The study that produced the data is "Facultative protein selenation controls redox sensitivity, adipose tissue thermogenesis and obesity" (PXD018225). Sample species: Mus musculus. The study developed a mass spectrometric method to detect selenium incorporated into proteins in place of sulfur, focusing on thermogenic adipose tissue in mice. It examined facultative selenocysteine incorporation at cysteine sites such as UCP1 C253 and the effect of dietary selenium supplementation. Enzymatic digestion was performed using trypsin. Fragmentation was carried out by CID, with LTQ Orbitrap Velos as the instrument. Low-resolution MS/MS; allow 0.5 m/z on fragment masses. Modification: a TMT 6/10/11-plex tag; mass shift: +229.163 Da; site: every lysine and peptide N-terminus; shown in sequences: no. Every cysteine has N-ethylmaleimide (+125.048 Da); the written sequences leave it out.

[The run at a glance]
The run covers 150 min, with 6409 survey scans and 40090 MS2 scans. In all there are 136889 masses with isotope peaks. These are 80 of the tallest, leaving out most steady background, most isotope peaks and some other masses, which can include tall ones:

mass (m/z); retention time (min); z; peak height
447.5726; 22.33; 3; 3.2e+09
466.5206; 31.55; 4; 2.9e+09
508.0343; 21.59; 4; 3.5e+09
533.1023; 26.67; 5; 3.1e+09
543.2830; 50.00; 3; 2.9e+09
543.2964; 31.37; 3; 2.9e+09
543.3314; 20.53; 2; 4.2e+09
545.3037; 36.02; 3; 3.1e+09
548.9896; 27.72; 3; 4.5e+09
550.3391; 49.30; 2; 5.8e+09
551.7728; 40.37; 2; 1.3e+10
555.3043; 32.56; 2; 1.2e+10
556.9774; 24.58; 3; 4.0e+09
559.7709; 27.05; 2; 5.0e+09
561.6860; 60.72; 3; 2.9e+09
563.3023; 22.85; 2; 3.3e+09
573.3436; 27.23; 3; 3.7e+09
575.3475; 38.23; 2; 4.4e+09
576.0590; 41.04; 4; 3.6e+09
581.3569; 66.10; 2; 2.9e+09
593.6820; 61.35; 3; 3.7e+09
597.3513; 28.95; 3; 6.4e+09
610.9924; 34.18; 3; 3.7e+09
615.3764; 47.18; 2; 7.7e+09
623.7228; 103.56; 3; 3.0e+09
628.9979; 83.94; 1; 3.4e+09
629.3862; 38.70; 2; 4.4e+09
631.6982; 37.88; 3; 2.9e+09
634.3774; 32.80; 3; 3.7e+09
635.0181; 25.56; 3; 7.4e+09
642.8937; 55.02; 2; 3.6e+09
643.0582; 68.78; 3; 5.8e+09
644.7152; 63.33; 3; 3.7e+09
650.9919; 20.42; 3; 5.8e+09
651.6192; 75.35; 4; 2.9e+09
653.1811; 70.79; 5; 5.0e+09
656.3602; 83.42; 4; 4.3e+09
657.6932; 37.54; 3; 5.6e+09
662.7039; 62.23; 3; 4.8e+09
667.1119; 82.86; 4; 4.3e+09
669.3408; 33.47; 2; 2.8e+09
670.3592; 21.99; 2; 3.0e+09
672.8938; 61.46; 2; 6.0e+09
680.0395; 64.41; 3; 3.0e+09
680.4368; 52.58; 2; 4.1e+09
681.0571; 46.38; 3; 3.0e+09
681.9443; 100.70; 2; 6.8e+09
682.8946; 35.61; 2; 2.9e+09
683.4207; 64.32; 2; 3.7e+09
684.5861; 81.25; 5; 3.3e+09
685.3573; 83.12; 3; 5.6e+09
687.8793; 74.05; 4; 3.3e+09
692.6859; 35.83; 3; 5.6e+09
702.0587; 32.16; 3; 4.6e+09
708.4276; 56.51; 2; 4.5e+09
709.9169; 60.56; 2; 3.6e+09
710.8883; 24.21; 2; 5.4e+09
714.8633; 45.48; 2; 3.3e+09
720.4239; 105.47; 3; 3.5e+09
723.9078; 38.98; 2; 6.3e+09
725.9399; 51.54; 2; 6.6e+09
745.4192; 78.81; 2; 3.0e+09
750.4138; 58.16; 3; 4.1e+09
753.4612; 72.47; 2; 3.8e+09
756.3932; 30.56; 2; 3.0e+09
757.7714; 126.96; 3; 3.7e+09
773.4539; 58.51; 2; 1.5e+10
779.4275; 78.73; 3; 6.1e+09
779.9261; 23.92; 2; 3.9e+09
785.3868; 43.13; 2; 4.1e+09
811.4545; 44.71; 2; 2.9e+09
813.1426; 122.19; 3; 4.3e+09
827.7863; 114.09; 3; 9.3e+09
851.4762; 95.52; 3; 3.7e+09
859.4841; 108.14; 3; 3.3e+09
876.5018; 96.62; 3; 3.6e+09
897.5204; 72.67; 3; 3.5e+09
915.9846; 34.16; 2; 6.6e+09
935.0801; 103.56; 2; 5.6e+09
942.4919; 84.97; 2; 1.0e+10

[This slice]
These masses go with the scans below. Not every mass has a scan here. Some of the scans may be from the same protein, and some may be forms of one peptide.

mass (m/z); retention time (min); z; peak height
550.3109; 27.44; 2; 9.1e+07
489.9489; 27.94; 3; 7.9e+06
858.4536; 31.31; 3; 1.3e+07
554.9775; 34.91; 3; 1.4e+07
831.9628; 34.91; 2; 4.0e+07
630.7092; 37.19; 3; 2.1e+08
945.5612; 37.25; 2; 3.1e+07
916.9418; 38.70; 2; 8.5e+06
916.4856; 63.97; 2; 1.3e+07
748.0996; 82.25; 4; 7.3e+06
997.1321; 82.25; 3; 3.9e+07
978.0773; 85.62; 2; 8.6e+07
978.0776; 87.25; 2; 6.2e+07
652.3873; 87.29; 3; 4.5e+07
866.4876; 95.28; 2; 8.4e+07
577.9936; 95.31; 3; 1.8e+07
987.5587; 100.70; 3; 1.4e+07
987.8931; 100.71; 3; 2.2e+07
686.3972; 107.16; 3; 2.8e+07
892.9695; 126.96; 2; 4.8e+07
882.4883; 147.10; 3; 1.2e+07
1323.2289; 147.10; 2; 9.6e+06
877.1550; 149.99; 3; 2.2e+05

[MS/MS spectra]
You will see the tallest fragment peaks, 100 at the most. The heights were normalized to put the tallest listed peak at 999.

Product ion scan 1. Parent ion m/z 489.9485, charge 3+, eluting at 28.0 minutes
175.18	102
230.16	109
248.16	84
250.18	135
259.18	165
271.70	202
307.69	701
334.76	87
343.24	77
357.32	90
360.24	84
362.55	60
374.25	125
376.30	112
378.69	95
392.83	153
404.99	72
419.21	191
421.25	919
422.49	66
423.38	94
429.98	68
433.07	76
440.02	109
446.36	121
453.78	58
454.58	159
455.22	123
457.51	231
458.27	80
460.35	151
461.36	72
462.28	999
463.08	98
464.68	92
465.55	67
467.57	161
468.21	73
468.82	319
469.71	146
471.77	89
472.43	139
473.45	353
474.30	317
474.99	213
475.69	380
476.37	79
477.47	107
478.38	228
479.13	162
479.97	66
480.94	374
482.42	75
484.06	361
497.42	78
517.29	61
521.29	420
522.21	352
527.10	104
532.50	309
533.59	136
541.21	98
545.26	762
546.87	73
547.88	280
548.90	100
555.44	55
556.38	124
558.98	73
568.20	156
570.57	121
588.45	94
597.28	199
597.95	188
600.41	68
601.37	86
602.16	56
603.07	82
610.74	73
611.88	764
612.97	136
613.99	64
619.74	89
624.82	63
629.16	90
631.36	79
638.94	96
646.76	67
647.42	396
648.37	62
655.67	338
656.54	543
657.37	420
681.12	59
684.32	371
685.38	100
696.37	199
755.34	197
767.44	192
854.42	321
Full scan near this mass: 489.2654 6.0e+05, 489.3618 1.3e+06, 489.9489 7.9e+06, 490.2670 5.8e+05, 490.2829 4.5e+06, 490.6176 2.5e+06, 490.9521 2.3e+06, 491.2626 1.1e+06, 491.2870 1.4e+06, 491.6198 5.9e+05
Shortlist:
1. IRDVAYFQAR | 0.99
Source protein: Anaphase-promoting complex subunit 5 (Anapc5, Q8BTZ4)
Labelled peaks: 175.18 = y(1), 250.18 = b(2) 2+, 307.69 = b(3) 2+, 343.24 = b(1), 357.32 = b(4) 2+ or y(3)-NH3, 374.25 = y(3), 392.83 = b(5) 2+, 484.06 = precursor-H2O 3+, 521.29 = y(4), 547.88 = b(7) 2+, 611.88 = b(8) 2+, 647.42 = b(9) 2+, 684.32 = y(5), 685.38 = y(5) isotope, 696.37 = b(4)-NH3, 755.34 = y(6), 854.42 = y(7)

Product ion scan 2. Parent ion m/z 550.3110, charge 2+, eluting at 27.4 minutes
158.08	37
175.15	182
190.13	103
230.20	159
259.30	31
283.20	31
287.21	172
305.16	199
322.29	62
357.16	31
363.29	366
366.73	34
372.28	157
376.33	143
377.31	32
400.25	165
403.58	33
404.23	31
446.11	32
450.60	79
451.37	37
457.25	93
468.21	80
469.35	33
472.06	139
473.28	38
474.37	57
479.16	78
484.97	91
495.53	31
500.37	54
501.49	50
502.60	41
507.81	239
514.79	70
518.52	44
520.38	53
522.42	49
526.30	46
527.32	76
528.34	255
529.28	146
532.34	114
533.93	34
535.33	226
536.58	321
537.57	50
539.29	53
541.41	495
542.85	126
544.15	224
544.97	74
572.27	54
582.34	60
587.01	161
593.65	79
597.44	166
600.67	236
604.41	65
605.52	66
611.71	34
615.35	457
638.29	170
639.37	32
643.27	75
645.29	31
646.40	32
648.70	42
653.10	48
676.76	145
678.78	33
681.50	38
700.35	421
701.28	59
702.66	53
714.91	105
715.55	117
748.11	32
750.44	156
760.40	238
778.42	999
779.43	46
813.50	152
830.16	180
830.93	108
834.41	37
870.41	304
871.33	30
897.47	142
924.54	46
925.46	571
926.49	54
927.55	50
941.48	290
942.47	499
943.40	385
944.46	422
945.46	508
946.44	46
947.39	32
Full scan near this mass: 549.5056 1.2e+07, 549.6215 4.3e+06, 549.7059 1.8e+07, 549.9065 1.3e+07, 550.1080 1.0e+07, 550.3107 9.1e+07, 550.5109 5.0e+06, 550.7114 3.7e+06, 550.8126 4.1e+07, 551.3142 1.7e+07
Shortlist:
1. GIGASYFR | 0.99
Source protein: Solute carrier family 25 member 35 (Slc25a35, Q5SWT3)
Labelled peaks: 158.08 = y(1)-NH3, 175.15 = y(1), 259.30 = a(1), 287.21 = b(1), 305.16 = y(2)-NH3, 372.28 = a(2), 400.25 = b(2), 457.25 = b(3), 468.21 = y(3)-NH3, 469.35 = y(3)-NH3 isotope, 500.37 = a(4), 528.34 = b(4), 541.41 = precursor-H2O 2+, 572.27 = y(4), 597.44 = b(5)-H2O, 615.35 = b(5), 643.27 = y(5), 700.35 = y(6), 701.28 = y(6) isotope, 750.44 = a(6), 760.40 = b(6)-H2O, 778.42 = b(6), 779.43 = b(6) isotope, 813.50 = y(7), 897.47 = a(7), 925.46 = b(7), 926.49 = b(7) isotope

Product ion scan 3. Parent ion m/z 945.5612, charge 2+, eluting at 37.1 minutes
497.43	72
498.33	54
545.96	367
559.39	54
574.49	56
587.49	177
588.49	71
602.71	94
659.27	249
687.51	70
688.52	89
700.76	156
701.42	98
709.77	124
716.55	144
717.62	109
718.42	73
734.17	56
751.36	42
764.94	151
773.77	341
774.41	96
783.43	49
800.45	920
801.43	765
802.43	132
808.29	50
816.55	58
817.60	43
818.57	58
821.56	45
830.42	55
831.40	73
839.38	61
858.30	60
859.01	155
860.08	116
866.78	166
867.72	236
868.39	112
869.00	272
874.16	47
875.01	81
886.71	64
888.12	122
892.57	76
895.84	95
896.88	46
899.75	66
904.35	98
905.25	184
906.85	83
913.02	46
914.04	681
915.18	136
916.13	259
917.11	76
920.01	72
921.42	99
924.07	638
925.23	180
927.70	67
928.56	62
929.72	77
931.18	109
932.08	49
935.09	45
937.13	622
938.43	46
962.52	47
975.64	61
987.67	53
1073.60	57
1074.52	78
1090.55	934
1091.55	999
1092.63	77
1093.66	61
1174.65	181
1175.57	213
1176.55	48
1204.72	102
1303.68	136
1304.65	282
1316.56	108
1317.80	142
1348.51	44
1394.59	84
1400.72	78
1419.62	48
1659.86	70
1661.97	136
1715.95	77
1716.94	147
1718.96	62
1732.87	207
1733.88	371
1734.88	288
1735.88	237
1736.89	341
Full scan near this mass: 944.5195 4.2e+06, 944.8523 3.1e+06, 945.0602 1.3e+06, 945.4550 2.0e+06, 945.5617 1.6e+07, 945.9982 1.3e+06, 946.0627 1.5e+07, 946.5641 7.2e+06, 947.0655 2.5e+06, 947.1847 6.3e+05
Shortlist:
1. KETSADILTQIGR | 0.99
Source protein: Voltage-gated monoatomic cation channel TMEM109 (Tmem109, Q3UBX0)
Labelled peaks: 545.96 = b(6) 2+, 559.39 = a(1), 574.49 = y(5), 587.49 = b(1), 588.49 = b(1) isotope, 687.51 = y(6), 688.52 = a(2), 716.55 = b(2), 773.77 = b(10) 2+, 783.43 = y(7)-NH3, 800.45 = y(7), 886.71 = b(4)-H2O, 904.35 = b(4), 975.64 = b(5), 1090.55 = b(6), 1174.65 = y(11), 1303.68 = y(12), 1400.72 = b(9)-NH3, 1715.95 = b(12)

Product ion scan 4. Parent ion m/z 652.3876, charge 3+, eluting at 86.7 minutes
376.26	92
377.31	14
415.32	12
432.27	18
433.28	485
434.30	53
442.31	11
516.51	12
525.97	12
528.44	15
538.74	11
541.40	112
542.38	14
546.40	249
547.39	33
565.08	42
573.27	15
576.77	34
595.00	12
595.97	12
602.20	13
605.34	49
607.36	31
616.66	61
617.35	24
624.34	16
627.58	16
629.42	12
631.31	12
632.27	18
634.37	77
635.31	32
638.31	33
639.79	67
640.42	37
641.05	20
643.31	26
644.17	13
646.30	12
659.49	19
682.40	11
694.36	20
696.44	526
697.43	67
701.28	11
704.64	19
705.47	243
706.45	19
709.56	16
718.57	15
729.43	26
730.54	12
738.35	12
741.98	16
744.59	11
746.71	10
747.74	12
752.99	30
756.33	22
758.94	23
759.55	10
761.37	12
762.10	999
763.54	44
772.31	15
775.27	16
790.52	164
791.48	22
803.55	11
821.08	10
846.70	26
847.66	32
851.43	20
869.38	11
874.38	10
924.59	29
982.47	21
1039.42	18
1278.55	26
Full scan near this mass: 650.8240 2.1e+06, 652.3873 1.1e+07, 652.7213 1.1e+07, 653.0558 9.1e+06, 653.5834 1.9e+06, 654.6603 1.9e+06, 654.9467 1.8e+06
Shortlist:
1. LVVPASQCGSLIGK | 0.99
Source protein: Poly(rC)-binding protein 2 (Pcbp2, Q61990) (or a close relative)
Labelled peaks: 376.26 = y(1), 377.31 = y(1) isotope, 433.28 = y(2), 434.30 = y(2) isotope, 541.40 = b(3), 542.38 = b(3) isotope, 546.40 = y(3), 547.39 = y(3) isotope, 576.77 = b(8) 2+, 605.34 = b(9) 2+, 638.31 = b(4), 639.79 = b(10)-H2O 2+, 696.44 = b(11)-H2O 2+, 705.47 = b(11) 2+, 729.43 = y(5)-NH3, 730.54 = y(5)-NH3 isotope, 752.99 = b(12)-H2O 2+, 762.10 = b(12) 2+, 790.52 = b(13) 2+, 924.59 = b(7)

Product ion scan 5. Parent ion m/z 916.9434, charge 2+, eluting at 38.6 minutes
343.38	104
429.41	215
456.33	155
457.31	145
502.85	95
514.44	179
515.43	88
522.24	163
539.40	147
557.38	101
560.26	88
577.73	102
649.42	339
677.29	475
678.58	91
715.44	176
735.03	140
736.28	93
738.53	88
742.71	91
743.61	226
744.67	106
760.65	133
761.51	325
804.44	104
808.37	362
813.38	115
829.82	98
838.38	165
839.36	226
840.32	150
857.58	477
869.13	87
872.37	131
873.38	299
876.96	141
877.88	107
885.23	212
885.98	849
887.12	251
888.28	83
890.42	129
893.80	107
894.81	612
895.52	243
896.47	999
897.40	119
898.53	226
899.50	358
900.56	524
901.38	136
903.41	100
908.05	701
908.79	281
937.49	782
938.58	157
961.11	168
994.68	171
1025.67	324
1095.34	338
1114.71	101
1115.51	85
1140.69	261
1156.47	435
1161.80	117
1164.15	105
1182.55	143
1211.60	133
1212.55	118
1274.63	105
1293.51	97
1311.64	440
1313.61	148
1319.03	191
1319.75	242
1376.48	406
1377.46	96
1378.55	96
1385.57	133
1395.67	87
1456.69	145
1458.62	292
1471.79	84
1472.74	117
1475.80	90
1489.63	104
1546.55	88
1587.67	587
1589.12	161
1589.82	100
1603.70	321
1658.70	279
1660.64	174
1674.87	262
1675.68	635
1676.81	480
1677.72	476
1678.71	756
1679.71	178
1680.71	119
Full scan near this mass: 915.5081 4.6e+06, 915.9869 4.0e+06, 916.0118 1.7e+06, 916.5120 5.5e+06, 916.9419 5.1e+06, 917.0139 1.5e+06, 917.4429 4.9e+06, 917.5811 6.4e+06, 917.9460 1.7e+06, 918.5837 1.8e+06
Shortlist:
1. GGLGYMEGTSEFEAR | 0.99
Source protein: Tyrosine-protein kinase BAZ1B (Baz1b, Q9Z277)
Labelled peaks: 522.24 = y(4), 677.29 = b(5), 808.37 = b(6), 839.36 = y(7), 840.32 = y(7) isotope, 896.47 = y(8), 897.40 = y(8) isotope, 908.05 = precursor-H2O 2+, 937.49 = b(7), 938.58 = b(7) isotope, 1095.34 = b(9), 1156.47 = y(10), 1182.55 = b(10), 1293.51 = b(11)-H2O, 1311.64 = b(11), 1376.48 = y(12), 1377.46 = y(12) isotope, 1458.62 = b(12), 1489.63 = y(13), 1546.55 = y(14), 1587.67 = b(13), 1658.70 = b(14)

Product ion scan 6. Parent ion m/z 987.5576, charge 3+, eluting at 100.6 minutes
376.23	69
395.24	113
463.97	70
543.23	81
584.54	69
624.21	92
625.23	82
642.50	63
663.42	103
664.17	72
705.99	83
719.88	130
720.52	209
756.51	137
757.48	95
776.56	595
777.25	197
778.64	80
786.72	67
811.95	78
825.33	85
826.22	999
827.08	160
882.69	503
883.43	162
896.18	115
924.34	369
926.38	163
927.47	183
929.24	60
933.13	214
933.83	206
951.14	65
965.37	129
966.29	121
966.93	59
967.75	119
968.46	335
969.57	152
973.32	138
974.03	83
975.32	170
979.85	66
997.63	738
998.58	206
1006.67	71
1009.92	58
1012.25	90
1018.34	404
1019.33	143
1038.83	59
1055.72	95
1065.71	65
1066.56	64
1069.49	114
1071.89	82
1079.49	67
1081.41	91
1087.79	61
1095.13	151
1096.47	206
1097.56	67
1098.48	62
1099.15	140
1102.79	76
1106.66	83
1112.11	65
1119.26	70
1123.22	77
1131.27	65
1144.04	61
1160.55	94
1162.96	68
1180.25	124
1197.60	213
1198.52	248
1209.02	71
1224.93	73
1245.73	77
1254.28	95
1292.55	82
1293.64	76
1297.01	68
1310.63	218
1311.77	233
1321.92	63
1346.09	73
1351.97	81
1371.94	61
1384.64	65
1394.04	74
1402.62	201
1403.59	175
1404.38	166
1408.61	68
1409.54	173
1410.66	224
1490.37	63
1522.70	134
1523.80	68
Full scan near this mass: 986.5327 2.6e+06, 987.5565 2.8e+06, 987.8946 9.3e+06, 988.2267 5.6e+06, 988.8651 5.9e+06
Shortlist:
1. GANAVNPDKLLVITVATAETEGYR | 0.99
Source protein: Multifunctional procollagen lysine hydroxylase and glycosyltransferase LH3 (Plod3, Q9R0E1)
Labelled peaks: 395.24 = y(3), 543.23 = b(4), 625.23 = y(5), 663.42 = b(9) 2+, 719.88 = b(10) 2+, 756.51 = b(6), 776.56 = b(11) 2+, 825.33 = y(7), 826.22 = b(12) 2+, 882.69 = b(13) 2+, 926.38 = y(8), 933.13 = b(14) 2+, 968.46 = b(8), 969.57 = b(8) isotope, 1018.34 = b(16) 2+, 1079.49 = y(10)-NH3, 1096.47 = y(10), 1097.56 = y(10) isotope, 1197.60 = y(11), 1310.63 = y(12), 1522.70 = y(14), 1523.80 = y(14) isotope

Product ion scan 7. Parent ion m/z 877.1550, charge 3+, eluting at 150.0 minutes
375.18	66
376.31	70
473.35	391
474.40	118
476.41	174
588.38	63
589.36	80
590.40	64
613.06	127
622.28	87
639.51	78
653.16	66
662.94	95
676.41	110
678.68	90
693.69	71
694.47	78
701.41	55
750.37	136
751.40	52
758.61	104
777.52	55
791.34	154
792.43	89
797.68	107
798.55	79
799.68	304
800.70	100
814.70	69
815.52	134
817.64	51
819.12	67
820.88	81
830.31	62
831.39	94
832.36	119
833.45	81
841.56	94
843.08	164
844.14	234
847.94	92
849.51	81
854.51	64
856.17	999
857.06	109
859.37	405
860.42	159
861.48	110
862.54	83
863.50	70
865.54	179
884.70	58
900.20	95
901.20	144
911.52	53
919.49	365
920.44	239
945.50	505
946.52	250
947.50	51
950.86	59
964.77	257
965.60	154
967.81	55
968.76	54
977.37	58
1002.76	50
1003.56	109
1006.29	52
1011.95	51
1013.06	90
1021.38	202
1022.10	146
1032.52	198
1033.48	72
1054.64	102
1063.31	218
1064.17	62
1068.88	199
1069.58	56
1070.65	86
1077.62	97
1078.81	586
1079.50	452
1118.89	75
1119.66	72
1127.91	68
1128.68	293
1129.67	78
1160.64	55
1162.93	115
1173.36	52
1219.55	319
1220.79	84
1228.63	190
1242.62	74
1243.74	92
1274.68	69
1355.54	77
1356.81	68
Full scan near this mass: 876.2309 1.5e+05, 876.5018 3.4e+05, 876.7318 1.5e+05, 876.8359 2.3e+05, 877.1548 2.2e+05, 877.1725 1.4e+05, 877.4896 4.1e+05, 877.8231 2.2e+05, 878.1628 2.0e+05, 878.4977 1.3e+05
Shortlist:
1. QLTEMLPSILNQLGADSLTSLR | 0.99
Source protein: Transcription factor BTF3 (Btf3, Q64152)
Labelled peaks: 375.18 = y(3), 473.35 = b(6) 2+, 476.41 = y(4), 589.36 = y(5), 676.41 = y(6), 694.47 = y(13) 2+, 701.41 = b(4), 791.34 = y(7), 792.43 = y(7) isotope, 799.68 = b(12) 2+, 832.36 = b(5), 833.45 = b(5) isotope, 843.08 = y(16) 2+, 856.17 = b(13) 2+, 919.49 = y(9), 920.44 = y(9) isotope, 945.50 = b(6), 946.52 = b(6) isotope, 1032.52 = y(10), 1033.48 = y(10) isotope, 1077.62 = b(18) 2+, 1160.64 = y(11), 1228.63 = b(21) 2+, 1242.62 = b(9), 1274.68 = y(12)

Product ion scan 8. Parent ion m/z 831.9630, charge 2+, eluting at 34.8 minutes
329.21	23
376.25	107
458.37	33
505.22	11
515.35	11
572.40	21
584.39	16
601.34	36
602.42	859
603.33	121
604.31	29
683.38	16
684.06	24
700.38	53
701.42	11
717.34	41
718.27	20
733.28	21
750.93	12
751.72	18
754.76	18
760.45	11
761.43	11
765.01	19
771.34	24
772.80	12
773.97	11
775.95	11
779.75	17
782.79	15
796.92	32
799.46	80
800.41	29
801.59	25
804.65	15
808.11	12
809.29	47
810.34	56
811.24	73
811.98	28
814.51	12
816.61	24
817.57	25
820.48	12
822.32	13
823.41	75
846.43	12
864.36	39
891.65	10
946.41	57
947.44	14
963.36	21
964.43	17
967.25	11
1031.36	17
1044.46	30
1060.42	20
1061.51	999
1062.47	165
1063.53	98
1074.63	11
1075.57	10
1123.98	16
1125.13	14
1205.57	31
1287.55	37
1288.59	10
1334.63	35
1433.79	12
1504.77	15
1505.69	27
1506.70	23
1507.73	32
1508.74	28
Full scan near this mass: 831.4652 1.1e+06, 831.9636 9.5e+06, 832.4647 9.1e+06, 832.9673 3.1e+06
Shortlist:
1. VENQVFDPEK | 0.99
Source protein: Translocating chain-associated membrane protein 2 (Tram2, Q924Z5)
Labelled peaks: 329.21 = b(1), 376.25 = y(1), 458.37 = b(2), 572.40 = b(3), 602.42 = y(3), 603.33 = y(3) isotope, 700.38 = b(4), 701.42 = b(4) isotope, 717.34 = y(4), 718.27 = y(4) isotope, 771.34 = a(5), 799.46 = b(5), 800.41 = b(5) isotope, 864.36 = y(5), 963.36 = y(6), 1044.46 = b(7)-NH3, 1061.51 = b(7), 1062.47 = b(7) isotope, 1205.57 = y(8), 1287.55 = b(9), 1288.59 = b(9) isotope, 1334.63 = y(9)

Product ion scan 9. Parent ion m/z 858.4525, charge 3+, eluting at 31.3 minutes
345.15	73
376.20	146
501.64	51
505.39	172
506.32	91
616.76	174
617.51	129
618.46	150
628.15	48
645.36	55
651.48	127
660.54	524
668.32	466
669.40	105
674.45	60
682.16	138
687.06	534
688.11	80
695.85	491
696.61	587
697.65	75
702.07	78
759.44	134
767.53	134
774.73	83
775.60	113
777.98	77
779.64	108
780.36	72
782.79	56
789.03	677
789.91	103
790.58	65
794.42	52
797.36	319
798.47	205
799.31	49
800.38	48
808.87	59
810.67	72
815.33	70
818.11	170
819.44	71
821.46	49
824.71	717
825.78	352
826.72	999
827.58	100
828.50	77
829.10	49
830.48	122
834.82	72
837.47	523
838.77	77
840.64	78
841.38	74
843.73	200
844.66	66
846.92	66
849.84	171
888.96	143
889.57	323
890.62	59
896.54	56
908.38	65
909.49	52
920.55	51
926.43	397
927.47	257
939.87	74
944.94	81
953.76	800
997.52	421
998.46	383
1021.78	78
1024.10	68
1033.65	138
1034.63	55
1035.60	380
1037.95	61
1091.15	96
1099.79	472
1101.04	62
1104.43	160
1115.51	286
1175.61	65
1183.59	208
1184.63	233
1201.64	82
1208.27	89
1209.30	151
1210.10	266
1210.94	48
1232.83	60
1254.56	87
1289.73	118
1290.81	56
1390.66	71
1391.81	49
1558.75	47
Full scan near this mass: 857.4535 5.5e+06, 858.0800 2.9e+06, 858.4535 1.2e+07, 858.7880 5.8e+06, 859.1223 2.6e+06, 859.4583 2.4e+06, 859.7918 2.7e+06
Shortlist:
1. DKATQTESAWAEEYEK | 0.99
Source protein: Protein FAM117B (Fam117b, Q3U3E2)
Labelled peaks: 345.15 = b(1), 376.20 = y(1), 505.39 = y(2), 616.76 = b(7) 2+, 651.48 = b(8)-H2O 2+, 660.54 = b(8) 2+, 668.32 = y(3), 669.40 = y(3) isotope, 674.45 = a(2), 687.06 = b(9)-H2O 2+, 695.85 = b(9) 2+, 789.03 = b(10) 2+, 797.36 = y(4), 798.47 = y(4) isotope, 824.71 = b(11) 2+, 841.38 = y(12)-H2O 2+, 888.96 = b(12) 2+, 908.38 = y(5)-H2O, 926.43 = y(5), 927.47 = y(5) isotope, 944.94 = b(13)-NH3 2+ or b(13)-H2O 2+, 953.76 = b(13) 2+, 997.52 = y(6), 1099.79 = b(15) 2+, 1115.51 = y(15) 2+, 1183.59 = y(7), 1254.56 = y(8), 1390.66 = b(9), 1391.81 = b(9) isotope, 1558.75 = b(10)-H2O

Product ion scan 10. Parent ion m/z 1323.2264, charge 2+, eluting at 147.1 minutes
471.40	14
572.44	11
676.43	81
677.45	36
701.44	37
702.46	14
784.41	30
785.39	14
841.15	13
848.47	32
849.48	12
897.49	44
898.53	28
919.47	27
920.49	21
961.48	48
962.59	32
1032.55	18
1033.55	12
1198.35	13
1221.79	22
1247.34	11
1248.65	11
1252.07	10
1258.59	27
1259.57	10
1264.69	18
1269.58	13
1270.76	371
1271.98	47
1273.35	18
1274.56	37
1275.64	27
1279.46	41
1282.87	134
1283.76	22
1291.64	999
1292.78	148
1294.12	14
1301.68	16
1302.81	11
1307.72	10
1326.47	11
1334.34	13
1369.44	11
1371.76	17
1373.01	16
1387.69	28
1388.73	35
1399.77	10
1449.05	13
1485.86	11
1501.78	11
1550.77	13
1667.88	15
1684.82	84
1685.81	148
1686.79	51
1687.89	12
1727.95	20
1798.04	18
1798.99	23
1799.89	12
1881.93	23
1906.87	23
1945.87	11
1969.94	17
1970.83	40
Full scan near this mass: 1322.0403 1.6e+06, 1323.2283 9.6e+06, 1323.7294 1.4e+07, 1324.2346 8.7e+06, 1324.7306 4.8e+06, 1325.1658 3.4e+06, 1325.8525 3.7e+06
Compared with scan 7, this peptide measures about 16.00 Da heavier. The peaks in common include scan 7's b(4), y(6), y(9) and y(12). Moved by the same mass: that scan's b(5) to 848.47, b(6) to 961.48, b(9) to 1258.59.
Shortlist:
1. QLTEM(+15.99)LPSILNQLGADSLTSLR | 0.90
Source protein: Transcription factor BTF3 (Btf3, Q64152)
Labelled peaks: 676.43 = y(6), 677.45 = y(6) isotope, 701.44 = b(4), 702.46 = b(4) isotope, 848.47 = b(5), 849.48 = b(5) isotope, 919.47 = y(9), 920.49 = y(9) isotope, 961.48 = b(6), 962.59 = b(6) isotope, 1258.59 = b(9), 1259.57 = b(9) isotope, 1274.56 = y(12), 1275.64 = y(12) isotope, 1387.69 = y(13), 1684.82 = y(16)

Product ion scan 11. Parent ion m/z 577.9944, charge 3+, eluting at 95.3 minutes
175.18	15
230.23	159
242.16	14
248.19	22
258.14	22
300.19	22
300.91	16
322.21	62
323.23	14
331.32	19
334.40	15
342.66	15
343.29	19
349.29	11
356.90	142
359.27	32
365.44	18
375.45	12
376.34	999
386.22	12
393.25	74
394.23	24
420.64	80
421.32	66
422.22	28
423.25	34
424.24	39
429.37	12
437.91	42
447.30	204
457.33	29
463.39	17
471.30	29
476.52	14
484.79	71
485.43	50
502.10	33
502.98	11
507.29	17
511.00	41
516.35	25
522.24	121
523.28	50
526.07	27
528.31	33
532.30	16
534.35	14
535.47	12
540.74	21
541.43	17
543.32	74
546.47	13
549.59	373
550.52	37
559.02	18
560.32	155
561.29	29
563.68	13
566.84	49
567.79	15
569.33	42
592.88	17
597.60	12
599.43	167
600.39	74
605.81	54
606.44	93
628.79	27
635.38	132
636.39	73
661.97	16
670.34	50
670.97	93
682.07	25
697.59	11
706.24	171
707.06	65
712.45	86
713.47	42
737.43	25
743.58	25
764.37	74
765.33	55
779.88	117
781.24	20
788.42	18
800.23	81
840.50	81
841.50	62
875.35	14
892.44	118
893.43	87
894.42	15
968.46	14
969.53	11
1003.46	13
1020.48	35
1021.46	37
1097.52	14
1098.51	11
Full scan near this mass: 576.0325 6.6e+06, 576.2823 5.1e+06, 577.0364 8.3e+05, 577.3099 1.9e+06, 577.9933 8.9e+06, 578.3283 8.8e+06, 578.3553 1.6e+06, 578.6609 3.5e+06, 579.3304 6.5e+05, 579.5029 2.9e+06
Shortlist:
1. LQQLQQELEAFR | 0.99
Source protein: Tyrosine-protein phosphatase non-receptor type 23 (Ptpn23, Q6PB44)
Labelled peaks: 322.21 = y(2), 356.90 = b(4) 2+, 393.25 = y(3), 394.23 = y(3) isotope, 471.30 = b(2), 484.79 = b(6) 2+, 522.24 = y(4), 523.28 = y(4) isotope, 549.59 = b(7) 2+, 599.43 = b(3), 600.39 = b(3) isotope, 605.81 = b(8) 2+, 635.38 = y(5), 636.39 = y(5) isotope, 670.34 = b(9) 2+, 706.24 = b(10) 2+, 712.45 = b(4), 713.47 = b(4) isotope, 764.37 = y(6), 779.88 = b(11) 2+, 840.50 = b(5), 892.44 = y(7), 893.43 = y(7) isotope, 1020.48 = y(8)

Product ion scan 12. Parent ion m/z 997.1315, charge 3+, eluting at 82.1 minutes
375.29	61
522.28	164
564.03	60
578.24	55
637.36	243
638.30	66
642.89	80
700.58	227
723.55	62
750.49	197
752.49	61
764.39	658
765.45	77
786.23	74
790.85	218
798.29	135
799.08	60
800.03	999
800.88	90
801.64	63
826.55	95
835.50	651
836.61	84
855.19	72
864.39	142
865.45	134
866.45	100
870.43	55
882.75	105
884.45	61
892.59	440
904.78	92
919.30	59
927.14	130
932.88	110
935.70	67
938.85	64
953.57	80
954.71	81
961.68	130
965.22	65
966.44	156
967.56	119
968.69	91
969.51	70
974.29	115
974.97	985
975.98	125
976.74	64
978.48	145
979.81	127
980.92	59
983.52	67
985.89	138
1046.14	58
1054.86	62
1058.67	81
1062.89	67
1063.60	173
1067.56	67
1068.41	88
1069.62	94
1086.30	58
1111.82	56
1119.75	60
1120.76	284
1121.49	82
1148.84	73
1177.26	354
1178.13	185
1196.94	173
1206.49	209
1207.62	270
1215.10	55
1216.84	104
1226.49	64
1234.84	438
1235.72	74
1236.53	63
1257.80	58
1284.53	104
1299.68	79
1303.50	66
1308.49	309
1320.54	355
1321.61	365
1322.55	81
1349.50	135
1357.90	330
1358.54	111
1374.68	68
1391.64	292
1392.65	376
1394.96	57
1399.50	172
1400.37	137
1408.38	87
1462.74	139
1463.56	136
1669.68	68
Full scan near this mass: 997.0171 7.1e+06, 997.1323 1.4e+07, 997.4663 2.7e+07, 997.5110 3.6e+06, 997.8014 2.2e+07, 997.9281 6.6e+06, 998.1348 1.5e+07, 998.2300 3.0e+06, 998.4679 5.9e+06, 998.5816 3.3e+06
Shortlist:
1. LHGADTEDSEDQAANCLDLDFVTR | 0.99
Source protein: Myb-binding protein 1A (Mybbp1a, Q7TPV4)
Labelled peaks: 375.29 = y(3), 522.28 = y(4), 578.24 = b(9) 2+, 637.36 = y(5), 638.30 = y(5) isotope, 642.89 = b(10) 2+, 700.58 = b(11) 2+, 750.49 = y(6), 764.39 = b(12) 2+, 790.85 = b(13)-H2O 2+, 800.03 = b(13) 2+, 826.55 = b(14)-H2O 2+, 835.50 = b(14) 2+, 892.59 = b(15) 2+, 953.57 = b(7), 961.68 = y(16) 2+, 978.48 = y(8), 1062.89 = b(17) 2+, 1068.41 = b(8), 1120.76 = b(18) 2+, 1177.26 = b(19) 2+, 1206.49 = y(9), 1234.84 = b(20) 2+, 1284.53 = b(10), 1303.50 = y(10)-NH3, 1308.49 = b(21) 2+, 1320.54 = y(10), 1321.61 = y(10) isotope, 1357.90 = b(22) 2+, 1374.68 = y(11)-NH3, 1391.64 = y(11), 1399.50 = b(11), 1400.37 = b(11) isotope, 1408.38 = b(23) 2+, 1462.74 = y(12), 1463.56 = y(12) isotope, 1669.68 = b(14)

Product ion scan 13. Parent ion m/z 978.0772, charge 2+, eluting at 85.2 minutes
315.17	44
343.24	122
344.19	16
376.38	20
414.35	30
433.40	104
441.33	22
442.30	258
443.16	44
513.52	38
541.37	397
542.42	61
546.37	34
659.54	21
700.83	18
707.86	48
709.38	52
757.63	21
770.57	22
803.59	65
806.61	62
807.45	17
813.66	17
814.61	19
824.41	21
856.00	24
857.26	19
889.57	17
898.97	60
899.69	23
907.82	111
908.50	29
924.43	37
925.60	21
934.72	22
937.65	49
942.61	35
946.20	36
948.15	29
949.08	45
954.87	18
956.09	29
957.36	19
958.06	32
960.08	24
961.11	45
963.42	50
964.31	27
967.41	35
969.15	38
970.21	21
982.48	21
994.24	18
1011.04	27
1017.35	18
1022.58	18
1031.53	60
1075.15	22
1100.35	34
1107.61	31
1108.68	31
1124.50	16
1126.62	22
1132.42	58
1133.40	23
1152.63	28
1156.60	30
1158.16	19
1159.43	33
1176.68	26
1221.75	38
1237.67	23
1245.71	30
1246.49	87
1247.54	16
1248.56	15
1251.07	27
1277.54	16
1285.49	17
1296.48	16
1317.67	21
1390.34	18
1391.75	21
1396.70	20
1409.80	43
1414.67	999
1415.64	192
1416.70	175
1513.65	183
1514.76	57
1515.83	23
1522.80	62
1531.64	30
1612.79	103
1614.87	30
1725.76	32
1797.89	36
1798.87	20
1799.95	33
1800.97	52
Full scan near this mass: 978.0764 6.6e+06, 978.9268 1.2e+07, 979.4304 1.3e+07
Same neutral mass as scan 4, at another charge, but 2 min earlier. Recurring here: that scan's b(3), b(7), y(1), y(2) and y(3).
Shortlist:
1. LVVPASQCGSLIGK | 0.99
Source protein: Poly(rC)-binding protein 2 (Pcbp2, Q61990) (or a close relative)
Labelled peaks: 315.17 = a(1), 343.24 = b(1), 376.38 = y(1), 414.35 = a(2), 433.40 = y(2), 442.30 = b(2), 443.16 = b(2) isotope, 541.37 = b(3), 542.42 = b(3) isotope, 546.37 = y(3), 707.86 = y(11) 2+, 709.38 = b(5), 803.59 = y(6), 924.43 = b(7), 925.60 = b(7) isotope, 969.15 = precursor-H2O 2+, 1031.53 = y(7), 1152.63 = b(8), 1246.49 = y(9), 1247.54 = y(9) isotope, 1317.67 = y(10), 1391.75 = b(11)-H2O, 1396.70 = y(11)-H2O, 1409.80 = b(11), 1414.67 = y(11), 1415.64 = y(11) isotope, 1513.65 = y(12), 1514.76 = y(12) isotope, 1522.80 = b(12), 1612.79 = y(13)

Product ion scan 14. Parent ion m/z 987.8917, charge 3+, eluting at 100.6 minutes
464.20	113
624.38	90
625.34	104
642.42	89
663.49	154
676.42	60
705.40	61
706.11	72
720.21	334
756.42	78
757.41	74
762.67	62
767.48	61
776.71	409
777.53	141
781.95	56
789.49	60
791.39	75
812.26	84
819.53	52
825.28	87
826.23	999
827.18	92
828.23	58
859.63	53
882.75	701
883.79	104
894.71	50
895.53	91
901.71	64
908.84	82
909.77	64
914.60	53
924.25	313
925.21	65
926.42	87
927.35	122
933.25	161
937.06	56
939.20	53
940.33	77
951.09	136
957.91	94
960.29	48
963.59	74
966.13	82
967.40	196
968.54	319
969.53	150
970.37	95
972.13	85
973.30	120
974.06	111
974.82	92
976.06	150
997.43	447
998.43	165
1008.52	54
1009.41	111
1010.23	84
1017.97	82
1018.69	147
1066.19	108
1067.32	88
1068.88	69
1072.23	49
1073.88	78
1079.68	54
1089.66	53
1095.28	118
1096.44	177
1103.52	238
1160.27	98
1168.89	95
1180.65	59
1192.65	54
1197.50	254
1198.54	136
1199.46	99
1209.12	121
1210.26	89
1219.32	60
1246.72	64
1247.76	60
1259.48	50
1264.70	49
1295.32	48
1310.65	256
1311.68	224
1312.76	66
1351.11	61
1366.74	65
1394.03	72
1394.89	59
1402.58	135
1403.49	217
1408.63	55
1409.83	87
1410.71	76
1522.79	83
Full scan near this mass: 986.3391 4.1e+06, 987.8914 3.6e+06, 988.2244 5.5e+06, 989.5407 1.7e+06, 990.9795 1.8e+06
Shortlist:
1. GANAVNPDKLLVITVATAETEGYR picked at isotope +1 | 0.98
Source protein: Multifunctional procollagen lysine hydroxylase and glycosyltransferase LH3 (Plod3, Q9R0E1)
Labelled peaks: 624.38 = b(5)-H2O, 625.34 = y(5) or b(5)-NH3, 642.42 = b(5), 663.49 = b(9) 2+, 705.40 = y(13) 2+, 720.21 = b(10) 2+, 756.42 = b(6), 776.71 = b(11) 2+, 825.28 = y(7), 826.23 = b(12) 2+, 882.75 = b(13) 2+, 924.25 = b(14)-H2O 2+, 926.42 = y(8), 933.25 = b(14) 2+, 968.54 = b(8), 969.53 = b(8) isotope, 997.43 = y(9), 998.43 = y(9) isotope, 1017.97 = b(16) 2+, 1095.28 = b(18)-H2O 2+, 1096.44 = y(10), 1168.89 = b(19) 2+, 1197.50 = y(11), 1198.54 = y(11) isotope, 1219.32 = b(20) 2+, 1310.65 = y(12), 1311.68 = y(12) isotope, 1409.83 = y(13), 1410.71 = y(13) isotope, 1522.79 = y(14)

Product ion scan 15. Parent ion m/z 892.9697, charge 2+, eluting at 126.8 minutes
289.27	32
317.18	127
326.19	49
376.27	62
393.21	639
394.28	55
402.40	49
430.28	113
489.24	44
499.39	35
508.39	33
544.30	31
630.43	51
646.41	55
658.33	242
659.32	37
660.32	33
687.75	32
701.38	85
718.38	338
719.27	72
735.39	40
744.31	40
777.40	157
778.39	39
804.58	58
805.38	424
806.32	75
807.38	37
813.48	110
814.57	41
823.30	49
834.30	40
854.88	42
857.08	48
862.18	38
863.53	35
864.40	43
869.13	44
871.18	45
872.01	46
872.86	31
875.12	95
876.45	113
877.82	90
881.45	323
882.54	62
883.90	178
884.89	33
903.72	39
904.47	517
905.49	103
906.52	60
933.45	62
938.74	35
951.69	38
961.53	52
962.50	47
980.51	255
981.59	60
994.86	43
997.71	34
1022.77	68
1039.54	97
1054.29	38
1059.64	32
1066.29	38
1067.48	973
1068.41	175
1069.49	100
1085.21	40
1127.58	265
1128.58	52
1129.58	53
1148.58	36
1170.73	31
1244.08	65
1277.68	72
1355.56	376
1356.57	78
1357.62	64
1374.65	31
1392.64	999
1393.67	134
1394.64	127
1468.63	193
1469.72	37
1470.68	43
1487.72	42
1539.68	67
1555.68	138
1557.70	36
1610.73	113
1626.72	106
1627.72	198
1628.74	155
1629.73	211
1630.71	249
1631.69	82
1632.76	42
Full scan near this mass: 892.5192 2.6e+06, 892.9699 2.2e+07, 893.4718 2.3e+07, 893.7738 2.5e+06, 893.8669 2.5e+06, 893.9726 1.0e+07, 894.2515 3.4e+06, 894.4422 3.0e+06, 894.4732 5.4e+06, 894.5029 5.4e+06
Shortlist:
1. SLCFVYPLDFAR | 0.99
Source protein: ADP/ATP translocase 2 (Slc25a5, P51881) (or a close relative)
Labelled peaks: 289.27 = a(1), 317.18 = b(1), 376.27 = y(3)-NH3, 393.21 = y(3), 394.28 = y(3) isotope, 402.40 = a(2), 430.28 = b(2), 630.43 = a(3), 658.33 = b(3), 659.32 = b(3) isotope, 701.38 = y(6)-NH3, 718.38 = y(6), 719.27 = y(6) isotope, 777.40 = a(4), 805.38 = b(4), 806.32 = b(4) isotope, 864.40 = y(7)-NH3, 876.45 = a(5), 881.45 = y(7), 882.54 = y(7) isotope, 883.90 = precursor-H2O 2+, 904.47 = b(5), 905.49 = b(5) isotope, 980.51 = y(8), 981.59 = y(8) isotope, 1039.54 = a(6), 1067.48 = b(6), 1068.41 = b(6) isotope, 1127.58 = y(9), 1128.58 = y(9) isotope, 1277.68 = b(8), 1355.56 = y(10), 1356.57 = y(10) isotope, 1374.65 = b(9)-H2O, 1392.64 = b(9), 1393.67 = b(9) isotope, 1468.63 = y(11), 1469.72 = y(11) isotope, 1539.68 = b(10), 1610.73 = b(11)

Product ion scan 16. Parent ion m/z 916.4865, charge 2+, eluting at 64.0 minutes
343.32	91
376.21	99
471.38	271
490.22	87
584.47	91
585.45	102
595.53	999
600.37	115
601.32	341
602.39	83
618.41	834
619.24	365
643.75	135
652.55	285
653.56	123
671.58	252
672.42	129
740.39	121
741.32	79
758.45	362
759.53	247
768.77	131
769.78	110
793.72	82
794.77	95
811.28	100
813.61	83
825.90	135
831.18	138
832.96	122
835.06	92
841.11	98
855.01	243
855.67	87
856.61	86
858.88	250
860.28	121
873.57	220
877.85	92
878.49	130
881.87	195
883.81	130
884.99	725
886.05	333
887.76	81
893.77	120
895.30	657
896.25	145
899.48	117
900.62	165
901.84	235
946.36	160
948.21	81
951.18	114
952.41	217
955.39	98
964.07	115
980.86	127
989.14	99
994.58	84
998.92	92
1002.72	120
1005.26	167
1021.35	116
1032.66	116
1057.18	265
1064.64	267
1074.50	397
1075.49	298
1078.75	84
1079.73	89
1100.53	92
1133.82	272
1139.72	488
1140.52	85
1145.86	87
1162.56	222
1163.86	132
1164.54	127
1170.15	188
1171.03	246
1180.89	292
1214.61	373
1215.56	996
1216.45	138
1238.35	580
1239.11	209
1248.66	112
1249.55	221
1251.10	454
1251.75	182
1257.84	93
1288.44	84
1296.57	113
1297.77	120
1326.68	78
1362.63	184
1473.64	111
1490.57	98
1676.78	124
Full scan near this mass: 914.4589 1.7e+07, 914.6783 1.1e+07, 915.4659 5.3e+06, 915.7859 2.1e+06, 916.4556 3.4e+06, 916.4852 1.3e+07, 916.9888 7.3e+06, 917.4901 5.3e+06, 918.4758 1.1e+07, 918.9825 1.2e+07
Shortlist:
1. LQISSPPFDQPMSR | 0.99
Source protein: Cyclin-dependent kinase 17 (Cdk17, Q8K0D0)
Labelled peaks: 343.32 = b(1), 376.21 = y(3)-NH3, 471.38 = b(2), 490.22 = y(4), 584.47 = b(3), 600.37 = y(5)-H2O, 601.32 = y(5)-NH3, 602.39 = y(5)-NH3 isotope, 618.41 = y(5), 619.24 = y(5) isotope, 671.58 = b(4), 672.42 = b(4) isotope, 740.39 = b(5)-H2O, 758.45 = b(5), 855.67 = b(6), 952.41 = b(7), 1074.50 = y(9), 1075.49 = y(9) isotope, 1214.61 = b(9), 1248.66 = y(11)

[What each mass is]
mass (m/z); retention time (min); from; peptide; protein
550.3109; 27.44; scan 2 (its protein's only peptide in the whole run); GIGASYFR; Slc25a35 (rests on one peptide)
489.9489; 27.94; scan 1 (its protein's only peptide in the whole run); IRDVAYFQAR; Anapc5 (rests on one peptide)
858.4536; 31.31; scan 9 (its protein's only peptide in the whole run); DKATQTESAWAEEYEK; Fam117b (rests on one peptide)
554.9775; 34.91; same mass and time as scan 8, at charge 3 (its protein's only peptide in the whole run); VENQVFDPEK; Tram2 (rests on one peptide)
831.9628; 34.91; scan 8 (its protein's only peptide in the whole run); VENQVFDPEK; Tram2 (rests on one peptide)
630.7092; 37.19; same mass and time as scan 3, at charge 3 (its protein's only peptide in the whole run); KETSADILTQIGR; Tmem109 (rests on one peptide)
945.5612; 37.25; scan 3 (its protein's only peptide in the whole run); KETSADILTQIGR; Tmem109 (rests on one peptide)
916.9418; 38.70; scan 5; GGLGYMEGTSEFEAR; Baz1b
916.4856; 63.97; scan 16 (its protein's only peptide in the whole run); LQISSPPFDQPMSR; Cdk17 (rests on one peptide)
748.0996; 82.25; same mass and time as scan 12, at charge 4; LHGADTEDSEDQAANCLDLDFVTR; Mybbp1a
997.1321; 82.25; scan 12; LHGADTEDSEDQAANCLDLDFVTR; Mybbp1a
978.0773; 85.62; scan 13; LVVPASQCGSLIGK; Pcbp2 (or a close relative)
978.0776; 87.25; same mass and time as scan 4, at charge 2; LVVPASQCGSLIGK; Pcbp2 (or a close relative)
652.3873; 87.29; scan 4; LVVPASQCGSLIGK; Pcbp2 (or a close relative)
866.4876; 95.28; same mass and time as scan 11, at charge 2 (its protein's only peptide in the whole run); LQQLQQELEAFR; Ptpn23 (rests on one peptide)
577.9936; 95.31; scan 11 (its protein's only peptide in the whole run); LQQLQQELEAFR; Ptpn23 (rests on one peptide)
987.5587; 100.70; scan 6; GANAVNPDKLLVITVATAETEGYR; Plod3
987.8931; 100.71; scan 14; GANAVNPDKLLVITVATAETEGYR picked at isotope +1; Plod3
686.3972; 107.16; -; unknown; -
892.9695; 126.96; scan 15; SLCFVYPLDFAR; Slc25a5 (or a close relative)
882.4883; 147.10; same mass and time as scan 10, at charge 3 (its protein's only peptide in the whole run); QLTEM(+15.99)LPSILNQLGADSLTSLR; Btf3 (rests on one peptide)
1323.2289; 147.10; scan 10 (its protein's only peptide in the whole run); QLTEM(+15.99)LPSILNQLGADSLTSLR; Btf3 (rests on one peptide)
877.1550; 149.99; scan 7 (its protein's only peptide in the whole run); QLTEMLPSILNQLGADSLTSLR; Btf3 (rests on one peptide)